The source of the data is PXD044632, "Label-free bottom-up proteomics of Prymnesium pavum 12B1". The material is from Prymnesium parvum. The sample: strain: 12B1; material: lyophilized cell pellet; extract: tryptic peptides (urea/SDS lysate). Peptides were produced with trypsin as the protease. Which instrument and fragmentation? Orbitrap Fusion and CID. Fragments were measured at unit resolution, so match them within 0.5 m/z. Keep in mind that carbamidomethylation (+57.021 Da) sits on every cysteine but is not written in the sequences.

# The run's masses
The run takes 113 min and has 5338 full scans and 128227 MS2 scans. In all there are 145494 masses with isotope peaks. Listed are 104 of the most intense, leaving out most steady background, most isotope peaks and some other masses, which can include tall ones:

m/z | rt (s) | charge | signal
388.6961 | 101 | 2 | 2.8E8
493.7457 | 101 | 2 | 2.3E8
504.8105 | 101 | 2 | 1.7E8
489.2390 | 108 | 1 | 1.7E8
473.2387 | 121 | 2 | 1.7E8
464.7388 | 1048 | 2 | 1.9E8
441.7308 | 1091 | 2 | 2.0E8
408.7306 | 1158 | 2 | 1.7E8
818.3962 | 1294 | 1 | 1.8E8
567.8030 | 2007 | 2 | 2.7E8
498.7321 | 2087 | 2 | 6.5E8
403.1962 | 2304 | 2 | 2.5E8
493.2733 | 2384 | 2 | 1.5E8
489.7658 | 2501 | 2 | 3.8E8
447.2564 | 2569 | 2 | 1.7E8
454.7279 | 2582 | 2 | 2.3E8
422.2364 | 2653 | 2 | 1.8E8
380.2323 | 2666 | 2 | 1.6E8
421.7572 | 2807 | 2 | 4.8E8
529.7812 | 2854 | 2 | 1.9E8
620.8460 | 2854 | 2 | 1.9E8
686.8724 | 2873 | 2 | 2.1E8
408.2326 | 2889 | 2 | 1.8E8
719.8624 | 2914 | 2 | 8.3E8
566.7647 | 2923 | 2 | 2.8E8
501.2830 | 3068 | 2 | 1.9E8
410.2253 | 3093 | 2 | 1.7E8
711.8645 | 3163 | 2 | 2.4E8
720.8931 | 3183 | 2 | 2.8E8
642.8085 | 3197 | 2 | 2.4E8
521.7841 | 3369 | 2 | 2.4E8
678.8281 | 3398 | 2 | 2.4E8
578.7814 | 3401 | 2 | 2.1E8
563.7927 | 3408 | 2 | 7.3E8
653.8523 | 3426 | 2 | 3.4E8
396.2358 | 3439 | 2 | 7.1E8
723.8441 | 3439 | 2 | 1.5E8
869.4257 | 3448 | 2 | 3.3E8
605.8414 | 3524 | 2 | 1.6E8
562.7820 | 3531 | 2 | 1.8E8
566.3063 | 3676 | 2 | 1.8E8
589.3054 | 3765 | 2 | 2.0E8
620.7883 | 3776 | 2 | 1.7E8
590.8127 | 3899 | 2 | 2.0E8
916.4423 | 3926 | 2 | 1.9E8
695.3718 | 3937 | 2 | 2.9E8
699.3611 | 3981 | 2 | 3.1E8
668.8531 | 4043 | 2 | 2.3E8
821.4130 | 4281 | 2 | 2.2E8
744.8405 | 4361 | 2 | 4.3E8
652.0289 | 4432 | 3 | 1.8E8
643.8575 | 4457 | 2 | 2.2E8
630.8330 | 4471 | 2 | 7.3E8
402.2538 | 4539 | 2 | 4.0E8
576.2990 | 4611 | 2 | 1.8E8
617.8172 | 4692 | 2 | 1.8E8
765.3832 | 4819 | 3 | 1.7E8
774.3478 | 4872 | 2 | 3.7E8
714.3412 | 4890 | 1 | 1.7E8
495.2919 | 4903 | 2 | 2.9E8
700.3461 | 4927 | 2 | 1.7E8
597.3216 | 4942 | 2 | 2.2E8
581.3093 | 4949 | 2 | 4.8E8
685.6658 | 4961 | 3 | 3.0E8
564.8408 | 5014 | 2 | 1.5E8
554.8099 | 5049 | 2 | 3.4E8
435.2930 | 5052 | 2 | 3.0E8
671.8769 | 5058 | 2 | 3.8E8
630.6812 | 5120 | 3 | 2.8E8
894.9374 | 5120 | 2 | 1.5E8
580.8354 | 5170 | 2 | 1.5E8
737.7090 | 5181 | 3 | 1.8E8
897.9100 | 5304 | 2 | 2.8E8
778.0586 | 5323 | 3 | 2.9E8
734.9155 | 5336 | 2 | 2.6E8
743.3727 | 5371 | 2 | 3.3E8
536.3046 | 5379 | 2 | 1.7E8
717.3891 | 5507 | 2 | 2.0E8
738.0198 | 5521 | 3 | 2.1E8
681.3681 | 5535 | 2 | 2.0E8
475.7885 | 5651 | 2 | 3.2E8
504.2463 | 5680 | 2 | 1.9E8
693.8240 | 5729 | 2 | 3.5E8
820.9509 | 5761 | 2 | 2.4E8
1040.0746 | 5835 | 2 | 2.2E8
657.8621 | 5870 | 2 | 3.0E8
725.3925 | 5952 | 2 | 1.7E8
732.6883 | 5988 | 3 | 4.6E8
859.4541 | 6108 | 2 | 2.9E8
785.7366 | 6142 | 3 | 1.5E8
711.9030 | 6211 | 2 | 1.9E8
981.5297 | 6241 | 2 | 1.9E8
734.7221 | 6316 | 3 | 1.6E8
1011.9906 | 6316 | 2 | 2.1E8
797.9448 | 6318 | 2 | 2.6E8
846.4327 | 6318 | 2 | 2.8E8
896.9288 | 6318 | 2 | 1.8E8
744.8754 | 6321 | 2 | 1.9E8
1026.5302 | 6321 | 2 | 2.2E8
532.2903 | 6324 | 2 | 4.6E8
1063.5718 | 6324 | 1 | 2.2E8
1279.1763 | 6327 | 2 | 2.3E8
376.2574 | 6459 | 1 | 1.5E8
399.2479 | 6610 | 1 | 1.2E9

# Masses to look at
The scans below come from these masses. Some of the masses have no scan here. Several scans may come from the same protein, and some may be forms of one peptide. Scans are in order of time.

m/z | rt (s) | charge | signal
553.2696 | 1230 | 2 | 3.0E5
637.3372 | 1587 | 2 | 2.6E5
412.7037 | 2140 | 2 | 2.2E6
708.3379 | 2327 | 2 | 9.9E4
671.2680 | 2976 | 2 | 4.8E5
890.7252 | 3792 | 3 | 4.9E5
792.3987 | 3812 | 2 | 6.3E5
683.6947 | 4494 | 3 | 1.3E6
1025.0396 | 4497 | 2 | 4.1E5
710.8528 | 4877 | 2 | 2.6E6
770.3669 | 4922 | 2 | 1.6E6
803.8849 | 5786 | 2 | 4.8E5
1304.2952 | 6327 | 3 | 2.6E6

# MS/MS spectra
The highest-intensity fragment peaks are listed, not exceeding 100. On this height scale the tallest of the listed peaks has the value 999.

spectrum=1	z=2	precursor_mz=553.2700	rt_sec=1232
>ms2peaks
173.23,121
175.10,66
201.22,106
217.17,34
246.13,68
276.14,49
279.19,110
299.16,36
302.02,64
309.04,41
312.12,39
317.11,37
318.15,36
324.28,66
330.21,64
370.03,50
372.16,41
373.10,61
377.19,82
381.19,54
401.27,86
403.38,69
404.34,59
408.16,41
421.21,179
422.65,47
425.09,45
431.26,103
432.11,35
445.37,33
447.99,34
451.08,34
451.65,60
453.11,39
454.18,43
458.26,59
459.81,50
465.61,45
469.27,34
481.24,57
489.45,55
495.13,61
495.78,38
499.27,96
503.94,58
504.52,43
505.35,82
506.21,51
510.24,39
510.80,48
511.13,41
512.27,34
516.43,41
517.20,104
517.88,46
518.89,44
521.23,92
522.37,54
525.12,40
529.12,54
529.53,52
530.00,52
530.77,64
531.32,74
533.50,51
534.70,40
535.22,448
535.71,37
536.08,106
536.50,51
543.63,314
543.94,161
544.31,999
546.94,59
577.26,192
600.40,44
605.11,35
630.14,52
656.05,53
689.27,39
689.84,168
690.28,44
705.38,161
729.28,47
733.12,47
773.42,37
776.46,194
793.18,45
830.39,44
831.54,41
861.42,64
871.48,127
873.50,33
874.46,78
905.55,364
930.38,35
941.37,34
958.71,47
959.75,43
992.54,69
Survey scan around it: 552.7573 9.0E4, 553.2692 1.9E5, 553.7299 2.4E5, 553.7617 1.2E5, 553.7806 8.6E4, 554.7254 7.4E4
Explained peaks:
- y2 +EK, 276.14
- y3 +T, 377.19
- y5 +AE, 577.26
- y6 +Q, 705.38
- y7 +A, 776.46
- y8 +E, 905.55
- y9 +S, 992.54
- b2 +LS, 201.22
- b3 +E, 330.21
- b4 +A, 401.27
- b6 +QA, 600.40
- b8 +ET, 830.39
- a2, 173.23
- precursor-18^2, 544.31
Call: LSEAQAETEK, secure

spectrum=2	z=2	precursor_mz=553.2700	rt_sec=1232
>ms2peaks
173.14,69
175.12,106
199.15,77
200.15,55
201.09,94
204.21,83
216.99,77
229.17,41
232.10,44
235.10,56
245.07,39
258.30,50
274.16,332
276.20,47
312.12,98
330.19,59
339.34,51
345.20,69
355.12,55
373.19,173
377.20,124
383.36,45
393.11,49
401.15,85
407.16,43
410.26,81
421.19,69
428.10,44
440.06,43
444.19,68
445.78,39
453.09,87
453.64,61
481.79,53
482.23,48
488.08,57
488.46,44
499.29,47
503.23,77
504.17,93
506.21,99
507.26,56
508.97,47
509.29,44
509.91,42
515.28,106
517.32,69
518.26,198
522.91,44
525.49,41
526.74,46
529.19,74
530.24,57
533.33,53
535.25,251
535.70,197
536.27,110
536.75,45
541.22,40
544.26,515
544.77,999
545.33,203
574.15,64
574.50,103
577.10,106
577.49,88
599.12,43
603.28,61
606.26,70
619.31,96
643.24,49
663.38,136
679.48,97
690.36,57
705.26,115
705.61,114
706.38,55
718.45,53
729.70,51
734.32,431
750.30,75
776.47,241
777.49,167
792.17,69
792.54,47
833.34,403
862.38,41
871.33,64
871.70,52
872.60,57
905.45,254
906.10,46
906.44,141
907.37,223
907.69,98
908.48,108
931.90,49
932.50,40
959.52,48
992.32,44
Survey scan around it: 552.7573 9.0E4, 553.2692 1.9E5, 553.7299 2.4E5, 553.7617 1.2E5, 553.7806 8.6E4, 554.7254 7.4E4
The same precursor as scan 1 and at about the same time. Shared peaks include that scan's b3, b4, y2, y3, y5, y6, y7 and y8.
Explained peaks:
- y2 +EK, 276.20
- y3 +T, 377.20
- y4 +E, 506.21
- y5 +A, 577.10
- y6 +Q, 705.26
- y7 +A, 776.47
- y8 +E, 905.45
- b2 +LS, 201.09
- b3 +E, 330.19
- b4 +A, 401.15
- b5 +Q, 529.19
- b9, 959.52
- b3-18, 312.12
- a2, 173.14
- a4, 373.19
- precursor-18^2, 544.77
Call: LSEAQAETEK, secure

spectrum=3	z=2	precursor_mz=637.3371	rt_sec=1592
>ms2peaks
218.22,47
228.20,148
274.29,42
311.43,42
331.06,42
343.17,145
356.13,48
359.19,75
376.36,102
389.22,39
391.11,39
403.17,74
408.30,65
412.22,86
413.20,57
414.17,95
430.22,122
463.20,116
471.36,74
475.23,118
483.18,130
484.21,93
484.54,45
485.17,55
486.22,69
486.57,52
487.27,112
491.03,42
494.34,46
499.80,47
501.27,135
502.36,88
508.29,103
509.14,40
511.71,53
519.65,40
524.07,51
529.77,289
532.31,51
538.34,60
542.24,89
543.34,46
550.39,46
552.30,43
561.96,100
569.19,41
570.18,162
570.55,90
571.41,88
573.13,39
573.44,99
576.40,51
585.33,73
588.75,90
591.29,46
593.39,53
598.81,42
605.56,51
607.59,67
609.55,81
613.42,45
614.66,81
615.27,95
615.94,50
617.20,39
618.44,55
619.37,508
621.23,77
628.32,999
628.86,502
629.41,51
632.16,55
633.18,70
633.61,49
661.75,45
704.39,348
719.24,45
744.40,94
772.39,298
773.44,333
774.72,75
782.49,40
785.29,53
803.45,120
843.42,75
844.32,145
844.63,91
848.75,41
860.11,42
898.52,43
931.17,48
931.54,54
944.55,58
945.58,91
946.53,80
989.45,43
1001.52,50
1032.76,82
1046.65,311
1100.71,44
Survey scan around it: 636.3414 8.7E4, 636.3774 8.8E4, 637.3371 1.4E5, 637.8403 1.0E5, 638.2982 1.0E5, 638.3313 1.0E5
Explained peaks:
- y3 +QTK, 376.36
- y4 +V, 475.23
- y5 +T, 576.40
- y7 +AG, 704.39
- y8 +V, 803.45
- y9 +Q, 931.54
- y10 +D, 1046.65
- b2 +VQ, 228.20
- b3 +D, 343.17
- b4 +Q, 471.36
- b5 +V, 570.18
- b9, 898.52
- y3-17, 359.19
- y6-18, 615.27
- b5-18, 552.30
- a5, 542.24
- precursor-18^2, 628.32
Call: VQDQVAGTVQTK, secure

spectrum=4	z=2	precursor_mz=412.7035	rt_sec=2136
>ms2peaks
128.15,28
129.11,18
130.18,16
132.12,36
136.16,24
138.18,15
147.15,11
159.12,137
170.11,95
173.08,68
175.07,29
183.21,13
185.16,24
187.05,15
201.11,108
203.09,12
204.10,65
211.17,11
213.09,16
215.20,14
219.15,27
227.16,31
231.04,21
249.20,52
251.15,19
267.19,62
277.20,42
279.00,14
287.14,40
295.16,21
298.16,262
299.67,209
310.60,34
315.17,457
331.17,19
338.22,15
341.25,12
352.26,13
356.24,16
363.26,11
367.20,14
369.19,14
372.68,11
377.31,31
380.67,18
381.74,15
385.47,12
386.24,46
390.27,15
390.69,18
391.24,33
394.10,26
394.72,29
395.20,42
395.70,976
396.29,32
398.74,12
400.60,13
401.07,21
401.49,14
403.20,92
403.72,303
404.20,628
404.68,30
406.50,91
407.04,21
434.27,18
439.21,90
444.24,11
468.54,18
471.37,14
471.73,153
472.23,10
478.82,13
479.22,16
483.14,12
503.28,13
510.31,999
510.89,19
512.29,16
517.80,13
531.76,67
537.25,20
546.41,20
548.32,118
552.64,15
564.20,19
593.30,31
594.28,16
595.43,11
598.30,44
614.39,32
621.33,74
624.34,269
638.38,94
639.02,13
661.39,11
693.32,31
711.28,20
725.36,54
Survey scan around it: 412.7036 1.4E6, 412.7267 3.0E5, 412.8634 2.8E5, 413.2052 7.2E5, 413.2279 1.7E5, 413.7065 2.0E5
Explained peaks: no ion series assigned
Call: no peptide assigned

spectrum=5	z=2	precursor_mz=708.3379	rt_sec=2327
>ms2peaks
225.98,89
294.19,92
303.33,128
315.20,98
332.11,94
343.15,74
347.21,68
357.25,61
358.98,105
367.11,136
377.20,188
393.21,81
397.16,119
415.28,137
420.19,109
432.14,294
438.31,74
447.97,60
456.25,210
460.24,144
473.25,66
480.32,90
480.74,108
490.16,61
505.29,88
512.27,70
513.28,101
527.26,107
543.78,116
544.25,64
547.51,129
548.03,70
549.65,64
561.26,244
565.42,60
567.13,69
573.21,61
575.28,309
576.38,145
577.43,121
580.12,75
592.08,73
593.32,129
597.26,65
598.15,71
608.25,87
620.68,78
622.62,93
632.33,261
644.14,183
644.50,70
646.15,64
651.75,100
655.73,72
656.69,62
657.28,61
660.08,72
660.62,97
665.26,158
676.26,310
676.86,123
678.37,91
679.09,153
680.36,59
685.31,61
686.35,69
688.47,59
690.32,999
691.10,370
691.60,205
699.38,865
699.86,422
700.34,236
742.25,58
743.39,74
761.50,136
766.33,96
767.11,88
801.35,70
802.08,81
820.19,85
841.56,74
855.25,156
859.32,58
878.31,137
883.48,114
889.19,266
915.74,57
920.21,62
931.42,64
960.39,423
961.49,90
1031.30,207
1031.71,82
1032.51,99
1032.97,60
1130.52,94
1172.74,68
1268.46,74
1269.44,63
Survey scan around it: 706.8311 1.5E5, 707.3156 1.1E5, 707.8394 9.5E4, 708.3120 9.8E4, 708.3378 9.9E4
Explained peaks:
- y2 +QR, 303.33
- y3 +E, 432.14
- y4 +E, 561.26
- y5 +A, 632.33
- y6 +E, 761.50
- y7 +Q, 889.19
- y8 +A, 960.39
- y8^2, 480.74
- y9 +A, 1031.30
- y11^2 +AL, 608.25
- b5, 456.25
- b6 +A, 527.26
- b9 +QEA, 855.25
- y4-17, 544.25
- y6-18, 743.39
- y12-18, 1268.46
- b4-18, 367.11
- b5-18, 438.31
- b8-18, 766.33
- a4, 357.25
- precursor-18^2, 699.38
- y8 isotope, 961.49
- y12-18 isotope, 1269.44
Call: EAALAAQEAEEQR, secure

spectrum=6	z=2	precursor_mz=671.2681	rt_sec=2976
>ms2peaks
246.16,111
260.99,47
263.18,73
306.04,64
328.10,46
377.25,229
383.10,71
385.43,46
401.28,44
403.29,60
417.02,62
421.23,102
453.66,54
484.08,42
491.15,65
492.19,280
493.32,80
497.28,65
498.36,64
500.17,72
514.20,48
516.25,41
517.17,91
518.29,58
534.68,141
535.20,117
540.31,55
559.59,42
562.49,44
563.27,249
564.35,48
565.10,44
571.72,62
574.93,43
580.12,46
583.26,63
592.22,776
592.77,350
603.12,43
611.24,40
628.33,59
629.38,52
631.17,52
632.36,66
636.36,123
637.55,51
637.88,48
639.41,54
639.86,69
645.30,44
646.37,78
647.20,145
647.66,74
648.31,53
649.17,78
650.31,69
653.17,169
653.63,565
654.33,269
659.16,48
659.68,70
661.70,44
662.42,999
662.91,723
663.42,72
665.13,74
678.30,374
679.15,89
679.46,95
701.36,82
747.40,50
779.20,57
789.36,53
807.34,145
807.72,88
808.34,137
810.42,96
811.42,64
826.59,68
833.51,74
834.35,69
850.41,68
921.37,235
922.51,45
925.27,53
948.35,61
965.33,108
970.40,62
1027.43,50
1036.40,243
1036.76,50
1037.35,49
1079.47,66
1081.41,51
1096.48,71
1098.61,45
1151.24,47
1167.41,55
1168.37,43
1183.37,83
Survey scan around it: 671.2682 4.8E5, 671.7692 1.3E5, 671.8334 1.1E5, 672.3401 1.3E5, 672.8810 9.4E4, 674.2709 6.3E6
Explained peaks:
- y2 +AR, 246.16
- y3 +M, 377.25
- y4 +D, 492.19
- y5 +A, 563.27
- y6 +D, 678.30
- y7 +E, 807.34
- y8 +N, 921.37
- y9 +D, 1036.40
- y10 +F, 1183.37
- y10^2, 592.22
- b4, 421.23
- b5 +N, 535.20
- b7 +ED, 779.20
- b8 +A, 850.41
- b9 +D, 965.33
- b10 +M, 1096.48
- b11 +A, 1167.41
- y7-18, 789.36
- b5-18, 517.17
- b6-17, 647.20
- b9-17, 948.35
- precursor-18^2, 662.42
- y4 isotope, 493.32
- y5 isotope, 564.35
- y6 isotope, 679.15
- y8 isotope, 922.51
- b11 isotope, 1168.37
Call: SAFDNEDADMAR, secure

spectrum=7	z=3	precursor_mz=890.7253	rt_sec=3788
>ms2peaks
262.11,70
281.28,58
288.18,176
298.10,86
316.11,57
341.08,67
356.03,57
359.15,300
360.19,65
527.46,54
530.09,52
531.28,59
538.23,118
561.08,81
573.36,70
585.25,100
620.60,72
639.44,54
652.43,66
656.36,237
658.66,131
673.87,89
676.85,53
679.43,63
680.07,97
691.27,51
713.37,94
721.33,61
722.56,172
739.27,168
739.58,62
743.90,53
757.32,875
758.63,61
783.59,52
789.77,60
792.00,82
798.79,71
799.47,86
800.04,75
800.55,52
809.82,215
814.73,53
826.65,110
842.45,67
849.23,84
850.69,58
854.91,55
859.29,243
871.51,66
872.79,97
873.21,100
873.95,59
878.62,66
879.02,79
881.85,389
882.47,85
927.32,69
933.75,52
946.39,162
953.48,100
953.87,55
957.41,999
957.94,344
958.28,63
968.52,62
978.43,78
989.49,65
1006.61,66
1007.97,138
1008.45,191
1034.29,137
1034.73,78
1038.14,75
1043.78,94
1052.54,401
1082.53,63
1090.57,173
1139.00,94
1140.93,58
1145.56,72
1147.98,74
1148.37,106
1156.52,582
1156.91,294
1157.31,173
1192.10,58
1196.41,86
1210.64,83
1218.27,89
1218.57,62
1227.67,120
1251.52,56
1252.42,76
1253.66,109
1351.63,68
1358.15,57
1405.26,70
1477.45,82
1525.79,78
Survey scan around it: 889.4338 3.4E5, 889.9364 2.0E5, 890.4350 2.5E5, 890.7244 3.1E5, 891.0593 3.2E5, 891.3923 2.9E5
Explained peaks:
- y2 +SR, 262.11
- y4 +FE, 538.23
- y5 +T, 639.44
- y7 +M(+15.99)C, 946.39
- y9 +AQ, 1145.56
- y9^2, 573.36
- y14^2, 809.82
- y15^2 +V, 859.29
- y17^2 +PV, 957.41
- y18^2 +T, 1008.45
- y19^2 +A, 1043.78
- y21^2 +PE, 1156.52
- y22^2 +A, 1192.10
- y23^2 +A, 1227.67
- b3 +SEA, 288.18
- b4 +A, 359.15
- b6 +PE, 585.25
- b7 +A, 656.36
- b8 +T, 757.32
- b10 +PV, 953.48
- b11 +V, 1052.54
- b16, 1525.79
- b8-18, 739.27
- b4 isotope, 360.19
Call: SEAAPEATPVVSSQGNAQM(+15.99)CTFESR, secure

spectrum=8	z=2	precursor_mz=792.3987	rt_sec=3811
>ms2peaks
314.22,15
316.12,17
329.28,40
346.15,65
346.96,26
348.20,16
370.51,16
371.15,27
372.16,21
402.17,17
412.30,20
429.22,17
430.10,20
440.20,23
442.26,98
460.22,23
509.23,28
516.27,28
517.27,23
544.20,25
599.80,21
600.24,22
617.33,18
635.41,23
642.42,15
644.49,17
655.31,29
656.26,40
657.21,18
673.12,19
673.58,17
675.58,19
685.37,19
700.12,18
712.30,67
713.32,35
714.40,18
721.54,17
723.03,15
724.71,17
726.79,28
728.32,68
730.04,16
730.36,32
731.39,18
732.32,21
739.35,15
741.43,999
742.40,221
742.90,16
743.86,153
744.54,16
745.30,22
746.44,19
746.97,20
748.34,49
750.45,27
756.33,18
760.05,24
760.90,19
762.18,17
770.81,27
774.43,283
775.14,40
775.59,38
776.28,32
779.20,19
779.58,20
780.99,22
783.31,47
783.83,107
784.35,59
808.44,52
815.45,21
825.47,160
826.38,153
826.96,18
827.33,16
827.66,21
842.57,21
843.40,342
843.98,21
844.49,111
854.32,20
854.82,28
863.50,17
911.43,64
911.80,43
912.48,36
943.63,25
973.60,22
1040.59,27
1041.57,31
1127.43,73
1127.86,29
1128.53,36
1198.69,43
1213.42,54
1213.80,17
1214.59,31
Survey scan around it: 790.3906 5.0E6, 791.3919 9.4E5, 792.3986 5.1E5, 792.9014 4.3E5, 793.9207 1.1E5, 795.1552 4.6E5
Explained peaks:
- y3 +PVR, 371.15
- y4 +A, 442.26
- y7 +PSD, 741.43
- y8 +I, 854.32
- y9 +G, 911.43
- y10 +E, 1040.59
- y11 +S, 1127.43
- y12 +A, 1198.69
- b6, 544.20
- b8 +EG, 730.36
- b9 +I, 843.40
- b13, 1213.42
- b5-17, 440.20
- b7-18, 655.31
- b7-17, 656.26
- b8-18, 712.30
- b9-18, 825.47
- a6, 516.27
- b7-17 isotope, 657.21
- b8 isotope, 731.39
- y7 isotope, 742.40
Call: SALNASEGIPSDAPVR, secure

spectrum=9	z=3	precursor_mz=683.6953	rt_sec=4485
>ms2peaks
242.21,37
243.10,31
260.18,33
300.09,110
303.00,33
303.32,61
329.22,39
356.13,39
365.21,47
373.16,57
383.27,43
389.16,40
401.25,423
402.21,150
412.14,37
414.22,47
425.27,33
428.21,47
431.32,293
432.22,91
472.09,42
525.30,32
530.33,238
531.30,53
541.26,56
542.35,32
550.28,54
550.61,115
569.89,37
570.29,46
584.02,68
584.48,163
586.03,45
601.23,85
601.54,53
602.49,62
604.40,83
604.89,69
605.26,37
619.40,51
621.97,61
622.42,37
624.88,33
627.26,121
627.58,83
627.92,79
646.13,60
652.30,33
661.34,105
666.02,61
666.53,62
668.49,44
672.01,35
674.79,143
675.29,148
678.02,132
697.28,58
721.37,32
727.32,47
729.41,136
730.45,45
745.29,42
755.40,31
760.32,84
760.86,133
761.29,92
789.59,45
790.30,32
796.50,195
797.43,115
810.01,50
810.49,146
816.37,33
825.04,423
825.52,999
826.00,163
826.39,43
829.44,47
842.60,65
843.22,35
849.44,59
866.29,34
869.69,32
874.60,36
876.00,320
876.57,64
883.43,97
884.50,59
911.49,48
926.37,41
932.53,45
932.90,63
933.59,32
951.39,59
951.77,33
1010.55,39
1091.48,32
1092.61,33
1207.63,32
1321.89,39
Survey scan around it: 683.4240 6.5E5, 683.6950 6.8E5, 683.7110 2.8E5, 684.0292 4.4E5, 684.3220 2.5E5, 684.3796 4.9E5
Explained peaks:
- y2 +QR, 303.32
- y3 +Q, 431.32
- y4 +V, 530.33
- y5 +A, 601.23
- y6 +Q, 729.41
- y7 +L, 842.60
- y10^2 +PQV, 584.02
- y11^2 +S, 627.26
- y14^2 +PQV, 789.59
- b7, 697.28
- b8 +V, 796.50
- b9 +S, 883.43
- b12 +PQV, 1207.63
- b12^2, 604.40
- b13^2 +L, 661.34
- b15^2 +QA, 760.86
- y3-17, 414.22
- y7-17, 825.52
- precursor-18^3, 678.02
- y3 isotope, 432.22
- y4 isotope, 531.30
- y6 isotope, 730.45
- b8 isotope, 797.43
- b9 isotope, 884.50
Call: AQGQSPQVSPQVLQAVQQR, secure

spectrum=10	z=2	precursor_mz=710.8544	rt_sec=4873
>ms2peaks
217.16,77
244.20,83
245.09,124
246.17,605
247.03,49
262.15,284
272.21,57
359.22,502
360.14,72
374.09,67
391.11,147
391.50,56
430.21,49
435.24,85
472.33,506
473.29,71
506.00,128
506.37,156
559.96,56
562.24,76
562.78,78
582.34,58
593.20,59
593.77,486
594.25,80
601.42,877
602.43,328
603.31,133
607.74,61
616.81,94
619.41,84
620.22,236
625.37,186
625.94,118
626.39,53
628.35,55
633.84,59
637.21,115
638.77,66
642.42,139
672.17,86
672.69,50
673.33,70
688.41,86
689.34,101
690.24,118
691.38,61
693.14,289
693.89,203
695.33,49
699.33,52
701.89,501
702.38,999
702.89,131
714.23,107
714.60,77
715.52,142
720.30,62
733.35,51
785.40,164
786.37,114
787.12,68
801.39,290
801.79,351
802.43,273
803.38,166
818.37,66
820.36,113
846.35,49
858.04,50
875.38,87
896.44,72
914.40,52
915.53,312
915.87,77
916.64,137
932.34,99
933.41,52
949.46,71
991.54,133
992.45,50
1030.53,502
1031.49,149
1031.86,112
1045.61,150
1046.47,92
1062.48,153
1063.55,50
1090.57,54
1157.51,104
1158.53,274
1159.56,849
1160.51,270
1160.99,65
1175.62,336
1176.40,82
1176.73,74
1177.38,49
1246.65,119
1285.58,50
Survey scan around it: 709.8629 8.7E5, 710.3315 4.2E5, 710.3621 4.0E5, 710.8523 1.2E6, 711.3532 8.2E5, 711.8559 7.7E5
Explained peaks:
- y2 +AR, 246.17
- y3 +I, 359.22
- y4 +L, 472.33
- y5 +E, 601.42
- y6 +I, 714.60
- y7 +S, 801.39
- y8 +N, 915.53
- y9 +D, 1030.53
- y10 +E, 1159.56
- b2 +FN, 262.15
- b3 +E, 391.11
- b5 +DN, 620.22
- b7 +SI, 820.36
- b8 +E, 949.46
- b9 +L, 1062.48
- b10 +I, 1175.62
- b11 +A, 1246.65
- b2-18, 244.20
- b2-17, 245.09
- b3-17, 374.09
- b6-18, 689.34
- b6-17, 690.24
- b8-17, 932.34
- b10-18, 1157.51
- b10-17, 1158.53
- precursor-18^2, 701.89
- y3 isotope, 360.14
- y4 isotope, 473.29
- y5 isotope, 602.43
- b6-17 isotope, 691.38
- b8-17 isotope, 933.41
- y9 isotope, 1031.49
- b9 isotope, 1063.55
- y10 isotope, 1160.51
Call: FNEDNSIELIAR, secure

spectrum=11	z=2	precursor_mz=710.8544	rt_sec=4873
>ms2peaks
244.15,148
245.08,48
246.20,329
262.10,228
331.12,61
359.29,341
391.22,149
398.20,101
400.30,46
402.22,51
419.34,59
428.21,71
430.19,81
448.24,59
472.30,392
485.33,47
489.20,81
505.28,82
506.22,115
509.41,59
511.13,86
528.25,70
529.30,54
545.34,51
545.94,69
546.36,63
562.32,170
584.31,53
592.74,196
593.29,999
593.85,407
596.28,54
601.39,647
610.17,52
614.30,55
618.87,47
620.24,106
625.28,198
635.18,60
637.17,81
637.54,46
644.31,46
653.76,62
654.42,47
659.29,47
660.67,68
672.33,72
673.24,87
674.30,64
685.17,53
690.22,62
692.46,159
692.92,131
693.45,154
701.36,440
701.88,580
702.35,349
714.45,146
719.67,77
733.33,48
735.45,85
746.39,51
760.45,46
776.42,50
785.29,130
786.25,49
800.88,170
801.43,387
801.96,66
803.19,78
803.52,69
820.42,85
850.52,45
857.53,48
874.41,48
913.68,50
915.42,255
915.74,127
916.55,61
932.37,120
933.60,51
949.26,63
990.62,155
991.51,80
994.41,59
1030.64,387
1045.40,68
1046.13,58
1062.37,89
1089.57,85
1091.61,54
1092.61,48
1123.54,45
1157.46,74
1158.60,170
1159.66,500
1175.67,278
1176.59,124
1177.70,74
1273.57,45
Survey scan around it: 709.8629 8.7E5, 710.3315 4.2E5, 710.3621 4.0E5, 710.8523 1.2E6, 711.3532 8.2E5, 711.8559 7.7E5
The same precursor as scan 10 and at about the same time. Recurring here: scan 10's y3, y4, y5, y6, y7, y8, y9 and y10.
Explained peaks:
- y2 +AR, 246.20
- y3 +I, 359.29
- y4 +L, 472.30
- y5 +E, 601.39
- y6 +I, 714.45
- y7 +S, 801.43
- y8 +N, 915.42
- y9 +D, 1030.64
- y10 +E, 1159.66
- b2 +FN, 262.10
- b3 +E, 391.22
- b4 +D, 506.22
- b5 +N, 620.24
- b7 +SI, 820.42
- b9 +EL, 1062.37
- b10 +I, 1175.67
- y5-17, 584.31
- b2-18, 244.15
- b4-17, 489.20
- b6-17, 690.22
- b8-17, 932.37
- b9-17, 1045.40
- b10-17, 1158.60
- precursor-18^2, 701.88
- b10 isotope, 1176.59
Call: FNEDNSIELIAR, secure

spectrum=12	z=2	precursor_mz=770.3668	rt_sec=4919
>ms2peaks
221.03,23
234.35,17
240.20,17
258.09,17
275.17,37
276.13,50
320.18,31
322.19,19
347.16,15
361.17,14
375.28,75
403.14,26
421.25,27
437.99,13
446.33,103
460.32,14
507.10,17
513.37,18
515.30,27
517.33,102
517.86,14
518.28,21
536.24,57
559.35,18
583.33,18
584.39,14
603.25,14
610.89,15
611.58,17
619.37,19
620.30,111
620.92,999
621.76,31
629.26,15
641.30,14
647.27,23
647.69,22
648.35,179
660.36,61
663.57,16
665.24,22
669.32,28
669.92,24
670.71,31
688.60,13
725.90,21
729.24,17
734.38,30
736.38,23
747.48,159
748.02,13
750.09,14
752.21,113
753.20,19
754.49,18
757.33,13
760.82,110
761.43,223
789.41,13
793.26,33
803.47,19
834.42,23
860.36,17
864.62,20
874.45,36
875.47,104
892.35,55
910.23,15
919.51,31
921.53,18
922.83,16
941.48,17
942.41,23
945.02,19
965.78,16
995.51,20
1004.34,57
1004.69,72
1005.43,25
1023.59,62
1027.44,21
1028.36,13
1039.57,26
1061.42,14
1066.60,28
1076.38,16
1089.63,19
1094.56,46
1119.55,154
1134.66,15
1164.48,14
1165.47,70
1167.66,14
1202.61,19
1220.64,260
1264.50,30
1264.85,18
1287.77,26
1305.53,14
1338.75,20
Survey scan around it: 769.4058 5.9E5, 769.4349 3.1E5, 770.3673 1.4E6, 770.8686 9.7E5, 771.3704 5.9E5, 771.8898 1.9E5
Explained peaks:
- y2 +EK, 276.13
- y3 +V, 375.28
- y4 +A, 446.33
- y5 +A, 517.33
- y6 +M, 648.35
- y7 +V, 747.48
- y8 +Q, 875.47
- y9 +E, 1004.69
- y10 +D, 1119.55
- y11 +T, 1220.64
- y12^2 +V, 660.36
- b2 +YG, 221.03
- b3 +V, 320.18
- b4 +T, 421.25
- b5 +D, 536.24
- b6 +E, 665.24
- b7 +Q, 793.26
- b8 +V, 892.35
- b9 +M, 1023.59
- b10 +A, 1094.56
- b11 +A, 1165.47
- b12 +V, 1264.50
- b4-18, 403.14
- b6-18, 647.27
- b8-18, 874.45
- a9, 995.51
- precursor-18^2, 761.43
Call: YGVTDEQVMAAVEK, secure

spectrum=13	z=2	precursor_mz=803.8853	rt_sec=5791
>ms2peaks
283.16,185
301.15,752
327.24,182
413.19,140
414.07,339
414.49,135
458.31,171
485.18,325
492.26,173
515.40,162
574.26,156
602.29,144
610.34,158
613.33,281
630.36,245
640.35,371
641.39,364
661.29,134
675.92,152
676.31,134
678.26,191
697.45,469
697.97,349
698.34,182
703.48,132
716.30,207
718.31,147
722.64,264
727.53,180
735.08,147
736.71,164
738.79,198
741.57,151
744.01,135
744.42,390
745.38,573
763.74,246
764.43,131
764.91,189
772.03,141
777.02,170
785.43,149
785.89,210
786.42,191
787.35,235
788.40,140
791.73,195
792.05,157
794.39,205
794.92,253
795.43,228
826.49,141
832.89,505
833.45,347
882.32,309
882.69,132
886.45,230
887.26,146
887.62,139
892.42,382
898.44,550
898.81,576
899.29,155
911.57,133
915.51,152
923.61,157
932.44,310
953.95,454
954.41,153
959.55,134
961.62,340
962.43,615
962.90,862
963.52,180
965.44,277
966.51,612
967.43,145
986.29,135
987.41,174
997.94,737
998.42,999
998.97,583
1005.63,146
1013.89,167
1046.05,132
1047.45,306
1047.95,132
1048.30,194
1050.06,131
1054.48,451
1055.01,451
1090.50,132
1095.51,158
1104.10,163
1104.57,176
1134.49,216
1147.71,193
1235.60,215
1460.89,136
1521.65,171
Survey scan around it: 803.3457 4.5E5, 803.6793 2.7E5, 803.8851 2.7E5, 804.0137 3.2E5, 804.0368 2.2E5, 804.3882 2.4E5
Explained peaks:
- y4, 458.31
- y5 +G, 515.40
- y6 +D, 630.36
- y7 +D, 745.38
- y8 +F, 892.42
- y9 +L, 1005.63
- y10 +E, 1134.49
- y11 +T, 1235.60
- y13^2 +SI, 718.31
- b6, 602.29
- y6-17, 613.33
- a6, 574.26
- precursor-18^2, 794.92
Call: GNSITELFDDGPSVR, probable

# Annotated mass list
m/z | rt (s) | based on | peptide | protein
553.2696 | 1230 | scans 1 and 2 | LSEAQAETEK | GRIP domain-containing protein (A0AB34IRF5)
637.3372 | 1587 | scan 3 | VQDQVAGTVQTK | Apple domain-containing protein (A0AB34IZA7)
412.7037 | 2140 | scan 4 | unknown | -
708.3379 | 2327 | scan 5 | EAALAAQEAEEQR | GRIP domain-containing protein (A0AB34IRF5)
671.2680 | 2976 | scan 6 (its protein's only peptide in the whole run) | SAFDNEDADMAR | Solute carrier family 40 protein (A0AB34J8D5) (rests on one peptide)
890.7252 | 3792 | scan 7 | SEAAPEATPVVSSQGNAQM(+15.99)CTFESR | CHCH domain-containing protein (A0AB34IUC2)
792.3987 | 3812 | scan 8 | SALNASEGIPSDAPVR | Uncharacterized protein (A0AB34JA00)
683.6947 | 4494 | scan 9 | AQGQSPQVSPQVLQAVQQR | Uncharacterized protein (A0AB34IP25)
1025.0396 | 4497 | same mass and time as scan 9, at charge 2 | AQGQSPQVSPQVLQAVQQR | Uncharacterized protein (A0AB34IP25)
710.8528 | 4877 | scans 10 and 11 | FNEDNSIELIAR | Serine/threonine-protein phosphatase (A0AB34IBV5)
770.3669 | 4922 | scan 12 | YGVTDEQVMAAVEK | Uncharacterized protein (A0AB34IP25)
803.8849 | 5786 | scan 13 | GNSITELFDDGPSVR | Uncharacterized protein (A0AB34JA00)
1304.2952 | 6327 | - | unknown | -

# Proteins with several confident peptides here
- Scans 1, 2 and 5: 2 peptides of GRIP domain-containing protein (AB1Y20_012195, A0AB34IRF5). These scans cover residues 132-141 and 671-683 of its 1844 residues.
- Scans 8 and 13: 2 peptides of Uncharacterized protein (AB1Y20_002668, A0AB34JA00). These scans cover residues 14-29 and 1297-1311 of its 2563 residues.
- Scans 9 and 12: 2 peptides of Uncharacterized protein (AB1Y20_010973, A0AB34IP25). These scans cover residues 191-209 and 218-231 of its 256 residues.